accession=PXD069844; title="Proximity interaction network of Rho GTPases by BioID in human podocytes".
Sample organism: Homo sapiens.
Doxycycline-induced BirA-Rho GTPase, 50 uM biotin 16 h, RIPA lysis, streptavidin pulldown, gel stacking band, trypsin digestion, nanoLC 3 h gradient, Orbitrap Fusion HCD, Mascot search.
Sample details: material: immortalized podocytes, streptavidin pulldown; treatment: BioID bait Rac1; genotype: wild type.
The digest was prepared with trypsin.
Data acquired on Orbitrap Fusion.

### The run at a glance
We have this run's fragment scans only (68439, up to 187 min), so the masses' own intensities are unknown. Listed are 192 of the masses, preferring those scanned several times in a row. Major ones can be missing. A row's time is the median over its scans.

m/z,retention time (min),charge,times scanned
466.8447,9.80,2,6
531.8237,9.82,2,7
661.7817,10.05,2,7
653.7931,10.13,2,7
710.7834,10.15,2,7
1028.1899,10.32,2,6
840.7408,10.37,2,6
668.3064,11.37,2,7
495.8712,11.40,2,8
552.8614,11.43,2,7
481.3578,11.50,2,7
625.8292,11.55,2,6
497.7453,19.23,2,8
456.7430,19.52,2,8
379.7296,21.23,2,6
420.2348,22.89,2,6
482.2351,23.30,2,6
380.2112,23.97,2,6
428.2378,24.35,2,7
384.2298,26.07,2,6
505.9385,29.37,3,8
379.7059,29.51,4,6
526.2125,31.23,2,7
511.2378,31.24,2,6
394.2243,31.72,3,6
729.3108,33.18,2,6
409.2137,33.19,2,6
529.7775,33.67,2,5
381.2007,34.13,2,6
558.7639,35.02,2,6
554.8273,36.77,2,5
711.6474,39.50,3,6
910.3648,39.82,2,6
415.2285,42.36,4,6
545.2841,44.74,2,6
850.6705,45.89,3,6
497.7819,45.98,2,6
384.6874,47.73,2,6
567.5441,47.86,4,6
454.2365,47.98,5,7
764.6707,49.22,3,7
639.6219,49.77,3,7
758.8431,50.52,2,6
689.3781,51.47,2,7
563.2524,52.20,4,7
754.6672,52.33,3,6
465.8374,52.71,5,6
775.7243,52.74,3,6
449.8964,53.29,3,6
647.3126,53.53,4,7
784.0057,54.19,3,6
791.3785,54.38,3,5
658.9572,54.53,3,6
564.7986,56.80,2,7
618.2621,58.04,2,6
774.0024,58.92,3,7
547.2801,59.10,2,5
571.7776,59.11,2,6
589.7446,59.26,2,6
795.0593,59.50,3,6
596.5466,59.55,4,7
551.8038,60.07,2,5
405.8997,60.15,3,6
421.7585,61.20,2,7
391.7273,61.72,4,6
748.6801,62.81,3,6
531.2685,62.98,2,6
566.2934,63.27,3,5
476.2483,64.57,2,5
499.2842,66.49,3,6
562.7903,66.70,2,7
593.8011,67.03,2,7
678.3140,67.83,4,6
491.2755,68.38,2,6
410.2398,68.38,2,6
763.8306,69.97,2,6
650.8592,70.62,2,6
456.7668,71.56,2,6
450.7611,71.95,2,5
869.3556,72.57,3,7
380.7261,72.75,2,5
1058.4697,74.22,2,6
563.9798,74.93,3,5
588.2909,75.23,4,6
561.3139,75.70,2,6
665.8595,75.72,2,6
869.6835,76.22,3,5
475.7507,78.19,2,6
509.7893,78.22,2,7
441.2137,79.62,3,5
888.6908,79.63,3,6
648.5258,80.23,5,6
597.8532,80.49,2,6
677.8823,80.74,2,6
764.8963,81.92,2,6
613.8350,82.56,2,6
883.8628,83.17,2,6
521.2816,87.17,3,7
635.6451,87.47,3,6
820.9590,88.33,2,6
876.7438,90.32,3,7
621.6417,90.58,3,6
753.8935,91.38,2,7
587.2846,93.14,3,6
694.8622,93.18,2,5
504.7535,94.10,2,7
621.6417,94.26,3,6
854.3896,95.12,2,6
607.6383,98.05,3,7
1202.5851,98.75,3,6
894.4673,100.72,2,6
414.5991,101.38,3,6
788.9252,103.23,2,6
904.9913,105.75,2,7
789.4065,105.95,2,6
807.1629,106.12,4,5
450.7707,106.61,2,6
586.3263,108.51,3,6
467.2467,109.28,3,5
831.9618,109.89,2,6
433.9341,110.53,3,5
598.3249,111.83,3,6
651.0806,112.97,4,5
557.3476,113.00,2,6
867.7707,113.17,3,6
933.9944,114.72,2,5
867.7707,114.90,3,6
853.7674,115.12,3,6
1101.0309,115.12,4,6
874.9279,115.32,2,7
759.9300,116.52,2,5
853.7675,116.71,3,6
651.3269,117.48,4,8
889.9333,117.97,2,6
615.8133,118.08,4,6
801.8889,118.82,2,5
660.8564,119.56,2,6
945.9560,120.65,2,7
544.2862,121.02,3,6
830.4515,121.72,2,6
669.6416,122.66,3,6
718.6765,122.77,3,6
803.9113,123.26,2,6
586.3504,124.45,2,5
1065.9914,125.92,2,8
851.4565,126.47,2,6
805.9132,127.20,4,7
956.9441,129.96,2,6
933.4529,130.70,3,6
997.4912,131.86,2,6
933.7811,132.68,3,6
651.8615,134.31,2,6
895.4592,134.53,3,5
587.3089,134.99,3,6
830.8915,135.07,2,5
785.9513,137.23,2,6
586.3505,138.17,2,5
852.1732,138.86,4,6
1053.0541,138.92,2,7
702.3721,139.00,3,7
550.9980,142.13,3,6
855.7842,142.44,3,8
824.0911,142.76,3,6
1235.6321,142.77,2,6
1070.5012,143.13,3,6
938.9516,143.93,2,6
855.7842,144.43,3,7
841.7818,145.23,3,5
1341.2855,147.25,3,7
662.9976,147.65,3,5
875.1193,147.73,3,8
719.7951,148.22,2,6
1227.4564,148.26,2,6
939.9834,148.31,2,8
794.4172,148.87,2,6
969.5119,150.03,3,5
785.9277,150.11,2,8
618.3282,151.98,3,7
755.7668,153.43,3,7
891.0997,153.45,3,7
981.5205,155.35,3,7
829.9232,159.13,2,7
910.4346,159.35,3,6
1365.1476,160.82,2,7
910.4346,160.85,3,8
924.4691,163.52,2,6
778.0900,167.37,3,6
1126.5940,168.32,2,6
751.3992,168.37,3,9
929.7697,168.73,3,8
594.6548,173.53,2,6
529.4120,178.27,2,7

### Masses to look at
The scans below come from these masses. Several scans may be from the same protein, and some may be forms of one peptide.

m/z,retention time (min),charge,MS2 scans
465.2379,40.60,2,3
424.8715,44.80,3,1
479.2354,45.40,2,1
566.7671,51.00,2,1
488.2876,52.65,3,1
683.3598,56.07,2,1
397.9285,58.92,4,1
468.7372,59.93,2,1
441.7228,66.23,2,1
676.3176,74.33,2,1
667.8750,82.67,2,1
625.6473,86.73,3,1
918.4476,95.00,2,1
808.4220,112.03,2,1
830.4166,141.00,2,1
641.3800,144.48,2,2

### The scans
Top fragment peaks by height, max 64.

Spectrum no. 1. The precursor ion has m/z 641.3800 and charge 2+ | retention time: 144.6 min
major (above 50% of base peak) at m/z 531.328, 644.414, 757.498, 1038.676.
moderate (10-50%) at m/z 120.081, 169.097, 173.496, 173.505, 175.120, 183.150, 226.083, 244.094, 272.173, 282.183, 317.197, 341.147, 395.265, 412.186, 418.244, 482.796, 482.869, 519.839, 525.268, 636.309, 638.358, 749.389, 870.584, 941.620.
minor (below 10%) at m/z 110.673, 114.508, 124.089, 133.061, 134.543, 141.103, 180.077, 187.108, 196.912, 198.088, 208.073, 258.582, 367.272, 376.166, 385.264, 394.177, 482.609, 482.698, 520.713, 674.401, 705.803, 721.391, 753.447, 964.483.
Matched peaks: 175.120 (y1); 282.183 (a3); 525.268 (b6); 531.328 (y4); 638.358 (b7); 644.414 (y5); 757.498 (y6)
First choice: (-17.03)-QVVTGGIIDLKR (highly likely, 90%)
Protein: Microtubule-actin cross-linking factor 1, isoforms 1/2/3/4/5 (MACF1, Q9UPN3)

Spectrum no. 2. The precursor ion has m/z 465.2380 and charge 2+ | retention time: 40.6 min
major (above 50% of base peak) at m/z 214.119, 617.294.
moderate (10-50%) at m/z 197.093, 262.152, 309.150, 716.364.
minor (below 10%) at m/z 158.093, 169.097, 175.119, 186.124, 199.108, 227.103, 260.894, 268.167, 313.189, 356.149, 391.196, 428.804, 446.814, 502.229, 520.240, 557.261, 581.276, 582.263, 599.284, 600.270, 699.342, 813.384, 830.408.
Matched peaks: 158.093 (y1-NH3); 175.119 (y1); 186.124 (a2); 197.093 (b2-NH3); 199.108 (internal-PE-CO); 214.119 (b2); 227.103 (internal-PE); 262.152 (y2); 309.150 (y5^2); 313.189 (b3); 356.149 (internal-PEE); 391.196 (y3); 502.229 (y4-H2O); 520.240 (y4); 599.284 (y5-H2O); 600.270 (y5-NH3); 617.294 (y5); 699.342 (y6-NH3); 716.364 (y6); 813.384 (y7-NH3); 830.408 (y7)
First choice: VNVPEESR (almost certain, 99%)
Protein: Gamma-adducin (ADD3, Q9UEY8)

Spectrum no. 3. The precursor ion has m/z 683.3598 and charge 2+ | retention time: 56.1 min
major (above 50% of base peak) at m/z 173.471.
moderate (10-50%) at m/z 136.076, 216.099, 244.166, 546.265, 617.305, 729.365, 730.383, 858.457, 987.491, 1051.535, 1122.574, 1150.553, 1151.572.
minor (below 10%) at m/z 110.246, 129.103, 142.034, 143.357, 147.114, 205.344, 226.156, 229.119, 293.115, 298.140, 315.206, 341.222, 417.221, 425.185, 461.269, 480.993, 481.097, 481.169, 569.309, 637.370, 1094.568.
Matched peaks: 129.103 (y1-H2O); 147.114 (y1); 226.156 (y2-H2O); 229.119 (b2); 244.166 (y2); 298.140 (b3-H2O); 315.206 (y3); 461.269 (y8^2); 569.309 (y10^2); 637.370 (y6); 729.365 (b6); 1051.535 (b9); 1094.568 (a10); 1122.574 (b10)
First choice: (+27.99)-SISEQRPPQAPK (more likely than not, 75%); or S(+27.99)ISEQRPPQAPK (less likely, 10%)
Protein: NHS-like protein 3 (NHSL3, Q9P206)

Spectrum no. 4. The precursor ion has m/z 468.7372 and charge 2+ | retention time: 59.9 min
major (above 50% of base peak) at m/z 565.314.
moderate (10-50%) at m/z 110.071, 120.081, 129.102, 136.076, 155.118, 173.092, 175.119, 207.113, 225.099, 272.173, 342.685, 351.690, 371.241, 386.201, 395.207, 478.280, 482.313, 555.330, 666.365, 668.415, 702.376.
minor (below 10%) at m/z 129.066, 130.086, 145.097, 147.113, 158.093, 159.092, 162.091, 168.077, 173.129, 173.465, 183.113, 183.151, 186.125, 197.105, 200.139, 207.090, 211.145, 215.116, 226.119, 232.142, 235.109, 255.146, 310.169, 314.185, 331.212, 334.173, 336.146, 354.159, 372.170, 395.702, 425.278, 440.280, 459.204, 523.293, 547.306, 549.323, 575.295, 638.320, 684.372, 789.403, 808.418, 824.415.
Matched peaks: 110.071 (Imm-H); 120.081 (Imm-F); 158.093 (y1-NH3); 175.119 (y1); 197.105 (internal-SH-CO); 207.090 (internal-SH-H2O); 207.113 (a2); 215.116 (y2-NH3); 225.099 (internal-SH); 232.142 (y2); 235.109 (b2); 314.185 (y3-NH3); 331.212 (y3); 342.685 (y6-H2O^2); 351.690 (y6^2); 354.159 (b3-H2O); 372.170 (b3); 386.201 (y7-H2O^2); 395.207 (y7^2); 459.204 (b4); 478.280 (y4); 547.306 (y5-H2O); 565.314 (y5); 702.376 (y6); 789.403 (y7)
First choice: FSHSFVGR (almost certain, 99%)
Protein: Myotubularin-related protein 10 (MTMR10, Q9NXD2)

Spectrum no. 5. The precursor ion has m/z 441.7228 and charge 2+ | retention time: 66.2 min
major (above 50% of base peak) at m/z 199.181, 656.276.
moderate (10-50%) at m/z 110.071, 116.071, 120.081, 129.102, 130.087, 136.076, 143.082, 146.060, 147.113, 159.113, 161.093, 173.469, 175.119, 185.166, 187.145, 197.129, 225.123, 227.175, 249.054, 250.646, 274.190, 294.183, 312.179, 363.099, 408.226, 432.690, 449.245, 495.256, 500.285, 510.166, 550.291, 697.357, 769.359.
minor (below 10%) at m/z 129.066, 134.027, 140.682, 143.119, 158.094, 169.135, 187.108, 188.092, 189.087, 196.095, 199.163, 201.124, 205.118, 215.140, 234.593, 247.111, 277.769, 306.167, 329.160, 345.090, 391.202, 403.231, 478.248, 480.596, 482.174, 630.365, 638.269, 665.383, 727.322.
Matched peaks: 120.081 (Imm-F); 129.102 (y1-H2O); 130.087 (y1-NH3); 147.113 (y1); 199.181 (a2); 227.175 (b2); 294.183 (y2); 345.090 (internal-C(+58.01)SN-H2O); 363.099 (internal-C(+58.01)SN); 391.202 (y3-NH3); 408.226 (y3); 495.256 (y4); 510.166 (internal-C(+58.01)SNF); 638.269 (y5-H2O); 656.276 (y5); 769.359 (y6)
First choice: LIC(+58.01)SNFK (almost certain, 99%)
Protein: Myotubularin-related protein 10 (MTMR10, Q9NXD2)

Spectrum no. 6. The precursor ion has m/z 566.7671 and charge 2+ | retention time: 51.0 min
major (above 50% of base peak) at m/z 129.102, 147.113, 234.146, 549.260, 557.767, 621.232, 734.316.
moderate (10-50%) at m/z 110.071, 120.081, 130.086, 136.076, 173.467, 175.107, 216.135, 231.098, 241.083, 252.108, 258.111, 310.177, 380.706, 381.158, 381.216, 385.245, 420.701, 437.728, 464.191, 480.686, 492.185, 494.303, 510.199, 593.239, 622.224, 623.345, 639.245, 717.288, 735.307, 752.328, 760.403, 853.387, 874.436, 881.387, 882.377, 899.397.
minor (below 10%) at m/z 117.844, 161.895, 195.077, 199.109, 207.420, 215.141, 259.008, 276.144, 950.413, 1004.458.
Matched peaks: 110.071 (Imm-H); 120.081 (Imm-F); 129.102 (y1-H2O); 130.086 (y1-NH3); 147.113 (y1); 216.135 (y2-H2O); 231.098 (a2); 234.146 (y2); 241.083 (b2-H2O); 380.706 (y6^2); 381.216 (y3); 437.728 (y7^2); 492.185 (b4-H2O); 494.303 (y4); 510.199 (b4); 557.767 (precursor-H2O^2); 621.232 (b5-H2O); 622.224 (b5-NH3); 623.345 (y5); 639.245 (b5); 734.316 (b6-H2O); 735.307 (b6-NH3); 752.328 (b6); 760.403 (y6); 874.436 (y7); 881.387 (b7-H2O); 882.377 (b7-NH3); 899.397 (b7)
First choice: EENHELFSK (almost certain, 99%)
Protein: Gamma-adducin (ADD3, Q9UEY8)

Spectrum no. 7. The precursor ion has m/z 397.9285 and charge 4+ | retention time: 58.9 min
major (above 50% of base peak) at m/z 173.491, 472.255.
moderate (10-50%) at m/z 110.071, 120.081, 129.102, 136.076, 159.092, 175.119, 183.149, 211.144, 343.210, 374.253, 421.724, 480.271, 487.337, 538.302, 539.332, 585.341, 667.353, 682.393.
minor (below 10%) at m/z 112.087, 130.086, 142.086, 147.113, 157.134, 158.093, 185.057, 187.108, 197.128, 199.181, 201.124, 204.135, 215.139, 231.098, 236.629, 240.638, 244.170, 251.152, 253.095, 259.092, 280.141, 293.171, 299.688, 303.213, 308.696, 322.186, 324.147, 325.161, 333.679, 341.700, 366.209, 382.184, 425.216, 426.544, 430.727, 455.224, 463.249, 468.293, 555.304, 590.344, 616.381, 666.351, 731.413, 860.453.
Matched peaks: 110.071 (Imm-H); 112.087 (Imm-R-NH3); 158.093 (y1-NH3); 175.119 (y1); 244.170 (y4^2); 299.688 (y5-H2O^2); 303.213 (y2); 308.696 (y5^2); 366.209 (y6^2); 374.253 (y3); 421.724 (y7-H2O^2); 430.727 (y7^2); 480.271 (y8^2); 487.337 (y4); 616.381 (y5); 731.413 (y6); 860.453 (y7)
First choice: DDM(+15.99)HDVEDELAKR (almost certain, 99%)
Protein: Gamma-adducin (ADD3, Q9UEY8)

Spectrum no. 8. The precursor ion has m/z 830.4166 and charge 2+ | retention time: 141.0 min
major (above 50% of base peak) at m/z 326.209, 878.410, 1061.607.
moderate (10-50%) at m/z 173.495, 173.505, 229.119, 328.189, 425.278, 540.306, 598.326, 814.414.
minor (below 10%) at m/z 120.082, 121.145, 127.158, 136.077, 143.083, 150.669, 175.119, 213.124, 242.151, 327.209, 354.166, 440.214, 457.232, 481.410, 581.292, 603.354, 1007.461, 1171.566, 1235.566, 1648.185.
Matched peaks: 175.119 (y1); 213.124 (b2); 326.209 (b3); 328.189 (internal-LVD); 425.278 (b4); 457.232 (internal-VDLE); 540.306 (b5); 814.414 (y8-CH4SO); 878.410 (y8); 1007.461 (y9); 1171.566 (y11-CH4SO); 1235.566 (y11)
First choice: (+27.99)-AILVDLEPGTM(+15.99)DSVR (highly likely, 85%); or (+27.99)-AILVDLEP(+15.99)GTMDSVR (less likely, 5%)
Protein: Tubulin beta chain (TUBB, P07437) (or a close relative)

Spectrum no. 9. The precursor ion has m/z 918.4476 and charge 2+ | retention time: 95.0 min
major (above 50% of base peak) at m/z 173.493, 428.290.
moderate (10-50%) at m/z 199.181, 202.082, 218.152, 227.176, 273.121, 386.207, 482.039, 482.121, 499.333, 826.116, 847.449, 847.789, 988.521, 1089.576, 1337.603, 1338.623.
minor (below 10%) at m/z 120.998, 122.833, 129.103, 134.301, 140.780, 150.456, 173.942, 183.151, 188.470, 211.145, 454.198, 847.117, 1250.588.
Matched peaks: 129.103 (y1-H2O); 183.151 (internal-PL-CO); 199.181 (a2); 202.082 (internal-SN); 211.145 (internal-PL); 218.152 (y2); 227.176 (b2); 273.121 (internal-SNA); 386.207 (internal-ISNA); 428.290 (y4); 499.333 (y5); 988.521 (y9); 1089.576 (y10); 1250.588 (y11); 1337.603 (y12)
First choice: IISNASC(+58.01)TTNC(+58.01)LAPLAK (almost certain, 99%)
Protein: Glyceraldehyde-3-phosphate dehydrogenase (GAPDH, P04406)

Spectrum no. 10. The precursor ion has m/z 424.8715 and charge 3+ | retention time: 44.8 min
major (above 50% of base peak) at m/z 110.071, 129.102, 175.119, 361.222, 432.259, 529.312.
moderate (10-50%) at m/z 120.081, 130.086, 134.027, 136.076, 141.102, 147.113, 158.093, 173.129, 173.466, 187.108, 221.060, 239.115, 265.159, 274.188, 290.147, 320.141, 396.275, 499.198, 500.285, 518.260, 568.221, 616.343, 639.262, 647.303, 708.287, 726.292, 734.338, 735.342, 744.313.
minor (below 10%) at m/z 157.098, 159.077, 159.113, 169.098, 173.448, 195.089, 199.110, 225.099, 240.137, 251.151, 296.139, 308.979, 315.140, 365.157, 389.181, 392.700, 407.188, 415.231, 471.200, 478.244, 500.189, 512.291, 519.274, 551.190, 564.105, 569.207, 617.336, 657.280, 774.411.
Matched peaks: 110.071 (Imm-H); 134.027 (a1); 141.102 (internal-PA-CO); 158.093 (y1-NH3); 159.077 (internal-SA); 159.113 (internal-SV-CO); 169.098 (internal-PA); 175.119 (y1); 187.108 (internal-SV); 221.060 (a2); 225.099 (internal-HS); 251.151 (internal-LH); 265.159 (y5^2); 274.188 (y2); 296.139 (internal-HSA); 361.222 (y3); 415.231 (y4-NH3); 432.259 (y4); 499.198 (b4); 512.291 (y5-NH3); 529.312 (y5); 568.221 (b5-H2O); 616.343 (y6); 639.262 (b6-H2O); 726.292 (b7-H2O); 774.411 (y8)
First choice: C(+58.01)SLHSASPASVR (almost certain, 99%)
Protein: NHS-like protein 3 (NHSL3, Q9P206)

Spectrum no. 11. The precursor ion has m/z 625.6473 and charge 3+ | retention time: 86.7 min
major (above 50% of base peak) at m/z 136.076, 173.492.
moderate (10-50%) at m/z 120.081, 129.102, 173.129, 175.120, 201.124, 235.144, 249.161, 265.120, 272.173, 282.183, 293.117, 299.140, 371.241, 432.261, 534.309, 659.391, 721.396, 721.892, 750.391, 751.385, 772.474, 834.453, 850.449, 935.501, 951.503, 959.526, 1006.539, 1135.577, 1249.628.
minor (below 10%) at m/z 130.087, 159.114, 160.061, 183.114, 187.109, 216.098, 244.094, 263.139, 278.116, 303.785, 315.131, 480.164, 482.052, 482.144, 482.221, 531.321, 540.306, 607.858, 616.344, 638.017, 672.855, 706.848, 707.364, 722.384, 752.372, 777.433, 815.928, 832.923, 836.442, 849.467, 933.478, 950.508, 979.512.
Matched peaks: 136.076 (Imm-Y); 173.129 (a2); 175.120 (y1); 183.114 (b2-H2O); 201.124 (b2); 216.098 (internal-TGG); 272.173 (y2); 282.183 (b3-H2O); 315.131 (internal-NEA); 371.241 (y3); 534.309 (y4); 706.848 (y12^2); 777.433 (y6); 834.453 (y7); 935.501 (y8); 1006.539 (y9); 1135.577 (y10); 1249.628 (y11)
First choice: ISVYYNEATGGK(+58.01)YVPR (more likely than not, 75%)
Protein: Tubulin beta chain (TUBB, P07437), if the peptide is right

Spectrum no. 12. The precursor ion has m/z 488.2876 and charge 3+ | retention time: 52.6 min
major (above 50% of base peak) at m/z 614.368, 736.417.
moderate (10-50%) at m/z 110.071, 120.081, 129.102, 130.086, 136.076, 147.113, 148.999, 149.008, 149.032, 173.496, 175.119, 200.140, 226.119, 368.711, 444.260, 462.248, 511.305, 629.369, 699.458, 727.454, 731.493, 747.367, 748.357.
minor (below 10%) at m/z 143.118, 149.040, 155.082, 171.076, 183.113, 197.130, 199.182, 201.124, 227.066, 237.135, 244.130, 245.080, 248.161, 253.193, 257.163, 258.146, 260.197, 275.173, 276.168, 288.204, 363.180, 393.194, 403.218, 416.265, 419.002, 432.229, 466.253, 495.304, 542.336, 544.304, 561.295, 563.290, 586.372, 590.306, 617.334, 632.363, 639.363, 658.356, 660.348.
Matched peaks: 110.071 (Imm-H); 129.102 (y1-H2O); 130.086 (y1-NH3); 147.113 (y1); 257.163 (y2-H2O); 258.146 (y2-NH3); 275.173 (y2); 363.180 (internal-PQH); 368.711 (y6^2); 416.265 (a4); 444.260 (b4); 462.248 (internal-PQHV); 511.305 (y4); 586.372 (a6); 590.306 (internal-PQHVQ); 614.368 (b6); 639.363 (y5); 699.458 (a7); 727.454 (b7); 736.417 (y6)
First choice: RSTVLGLPQHVQK (almost certain, 99%)
Protein: NHS-like protein 3 (NHSL3, Q9P206)

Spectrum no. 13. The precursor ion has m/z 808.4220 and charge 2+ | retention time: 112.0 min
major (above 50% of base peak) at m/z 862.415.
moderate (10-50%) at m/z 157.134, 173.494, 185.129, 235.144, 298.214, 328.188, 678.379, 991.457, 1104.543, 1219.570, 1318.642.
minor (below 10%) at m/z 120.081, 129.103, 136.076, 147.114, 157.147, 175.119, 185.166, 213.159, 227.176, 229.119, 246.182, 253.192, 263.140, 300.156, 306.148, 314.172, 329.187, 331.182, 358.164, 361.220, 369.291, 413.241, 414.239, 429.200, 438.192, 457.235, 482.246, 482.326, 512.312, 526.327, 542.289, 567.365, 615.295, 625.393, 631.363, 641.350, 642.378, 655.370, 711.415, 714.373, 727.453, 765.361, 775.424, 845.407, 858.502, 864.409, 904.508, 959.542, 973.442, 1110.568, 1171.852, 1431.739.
Matched peaks: 157.134 (a2); 175.119 (y1); 185.129 (b2); 185.166 (internal-LV-CO); 213.159 (internal-LV); 227.176 (internal-IL); 229.119 (internal-DL); 298.214 (b3); 328.188 (internal-LVD); 358.164 (internal-DLE); 361.220 (y3); 457.235 (internal-VDLE); 512.312 (b5); 625.393 (b6); 765.361 (y7); 862.415 (y8); 973.442 (y9-H2O); 991.457 (y9); 1104.543 (y10); 1219.570 (y11); 1318.642 (y12); 1431.739 (y13)
First choice: AILVDLEPGTMDSVR (almost certain, 99%)
Protein: Tubulin beta chain (TUBB, P07437) (or a close relative)

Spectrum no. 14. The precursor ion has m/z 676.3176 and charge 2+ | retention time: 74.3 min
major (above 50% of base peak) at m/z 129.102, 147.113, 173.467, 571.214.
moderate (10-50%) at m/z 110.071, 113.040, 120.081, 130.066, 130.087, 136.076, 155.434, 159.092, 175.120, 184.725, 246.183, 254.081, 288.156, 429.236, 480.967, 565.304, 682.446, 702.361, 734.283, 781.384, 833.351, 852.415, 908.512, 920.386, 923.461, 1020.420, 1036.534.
Matched peaks: 110.071 (Imm-H); 129.102 (y1-H2O); 130.087 (y1-NH3); 136.076 (Imm-Y); 147.113 (y1); 159.092 (Imm-W); 246.183 (y2); 571.214 (b6); 734.283 (b7); 833.351 (b8); 920.386 (b9)
First choice: (+27.99)-SSSSGHYVSWVK (about even, 55%); or SSSS(+27.99)GHYVSWVK (less likely, 10%); or S(+27.99)SSSGHYVSWVK (less likely, 5%); or SS(+27.99)SSGHYVSWVK (less likely, 5%)
Protein: Ubiquitin carboxyl-terminal hydrolase 14 (USP14, P54578), if the peptide is right

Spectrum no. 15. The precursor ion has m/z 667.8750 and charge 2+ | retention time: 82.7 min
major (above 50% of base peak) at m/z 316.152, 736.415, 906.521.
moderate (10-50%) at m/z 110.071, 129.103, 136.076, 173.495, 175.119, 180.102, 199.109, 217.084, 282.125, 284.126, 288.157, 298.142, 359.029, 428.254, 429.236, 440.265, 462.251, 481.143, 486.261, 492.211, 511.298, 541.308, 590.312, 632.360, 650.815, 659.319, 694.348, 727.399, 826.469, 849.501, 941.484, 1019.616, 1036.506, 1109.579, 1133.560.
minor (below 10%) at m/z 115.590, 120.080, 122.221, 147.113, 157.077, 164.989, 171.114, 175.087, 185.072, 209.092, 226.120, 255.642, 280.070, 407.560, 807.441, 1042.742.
Compared with scan 12, this peptide measures about 128.11 Da lighter. Shared peaks include scan 12's y1, y4 and y6. Shifted by that mass: that scan's b4 to 316.152 (b3 here), b6 to 486.261 (b5 here).
Matched peaks: 110.071 (Imm-H); 129.103 (y1-H2O); 147.113 (y1); 171.114 (internal-LG); 217.084 (b2); 226.120 (internal-PQ); 288.157 (a3); 298.142 (b3-H2O); 316.152 (b3); 429.236 (b4); 462.251 (internal-PQHV); 486.261 (b5); 511.298 (y4); 590.312 (internal-PQHVQ); 736.415 (y6); 807.441 (b8-NH3); 849.501 (y7); 906.521 (y8); 1019.616 (y9)
First choice: (+27.99)-STVLGLPQHVQK (more likely than not, 70%); or S(+27.99)TVLGLPQHVQK (less likely, 15%); or ST(+27.99)VLGLPQHVQK (less likely, 5%)
Protein: NHS-like protein 3 (NHSL3, Q9P206)

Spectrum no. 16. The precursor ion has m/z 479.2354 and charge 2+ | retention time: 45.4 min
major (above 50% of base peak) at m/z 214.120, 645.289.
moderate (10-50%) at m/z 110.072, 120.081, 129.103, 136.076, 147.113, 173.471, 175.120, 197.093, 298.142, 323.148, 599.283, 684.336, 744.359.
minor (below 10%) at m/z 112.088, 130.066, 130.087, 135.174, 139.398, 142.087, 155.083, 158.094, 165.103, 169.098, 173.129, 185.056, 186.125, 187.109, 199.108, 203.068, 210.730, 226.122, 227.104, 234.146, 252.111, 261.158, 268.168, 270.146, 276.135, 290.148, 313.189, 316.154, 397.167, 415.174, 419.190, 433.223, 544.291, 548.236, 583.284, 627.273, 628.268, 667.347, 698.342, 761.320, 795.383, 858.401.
Compared with scan 2, this peptide measures about 27.99 Da heavier. Recurring here: scan 2's b2, b3 and y1. Shifted by that mass, divided by the ion's charge: scan 2's y2 to 290.148, y3 to 419.190, y4 to 548.236, y5 to 645.289, y5^2 to 323.148.
Matched peaks: 112.088 (Imm-R-NH3); 158.094 (y1-NH3); 175.120 (y1); 186.125 (a2); 197.093 (b2-NH3); 199.108 (internal-PE-CO); 214.120 (b2); 227.104 (internal-PE); 290.148 (y2); 313.189 (b3); 323.148 (y5^2); 419.190 (y3); 548.236 (y4); 627.273 (y5-H2O); 628.268 (y5-NH3); 645.289 (y5); 744.359 (y6); 858.401 (y7)
First choice: VNVPEES(+27.99)R (highly likely, 90%)
Protein: Gamma-adducin (ADD3, Q9UEY8)

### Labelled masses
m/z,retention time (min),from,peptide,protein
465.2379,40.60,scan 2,VNVPEESR,ADD3
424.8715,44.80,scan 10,C(+58.01)SLHSASPASVR,NHSL3
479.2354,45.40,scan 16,VNVPEES(+27.99)R,ADD3
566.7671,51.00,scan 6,EENHELFSK,ADD3
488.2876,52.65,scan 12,RSTVLGLPQHVQK,NHSL3
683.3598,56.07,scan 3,(+27.99)-SISEQRPPQAPK (site uncertain),NHSL3
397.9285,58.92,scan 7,DDM(+15.99)HDVEDELAKR,ADD3
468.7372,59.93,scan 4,FSHSFVGR,MTMR10
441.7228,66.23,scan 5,LIC(+58.01)SNFK,MTMR10
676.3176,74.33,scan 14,(+27.99)-SSSSGHYVSWVK (uncertain),"USP14, if the peptide is right"
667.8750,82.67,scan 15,(+27.99)-STVLGLPQHVQK (site uncertain),NHSL3
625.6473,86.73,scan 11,ISVYYNEATGGK(+58.01)YVPR (uncertain),"TUBB, if the peptide is right"
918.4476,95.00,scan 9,IISNASC(+58.01)TTNC(+58.01)LAPLAK,GAPDH
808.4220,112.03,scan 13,AILVDLEPGTMDSVR,TUBB (or a close relative)
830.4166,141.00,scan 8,(+27.99)-AILVDLEPGTM(+15.99)DSVR (site uncertain),TUBB (or a close relative)
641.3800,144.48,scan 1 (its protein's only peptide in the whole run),(-17.03)-QVVTGGIIDLKR,MACF1 (rests on one peptide)

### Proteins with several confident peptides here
- Scans 2, 6, 7 and 16: 3 peptides of Gamma-adducin (ADD3, Q9UEY8). These scans cover residues 449-456, 609-617 and 633-645 of its 706 residues.
- Scans 3, 10, 12 and 15: 4 peptides of NHS-like protein 3 (NHSL3, Q9P206). These scans cover residues 160-172, 321-332 and 946-957 of its 1035 residues.
- Scans 4 and 5: 2 peptides of Myotubularin-related protein 10 (MTMR10, Q9NXD2). These scans cover residues 68-74 and 272-279 of its 777 residues.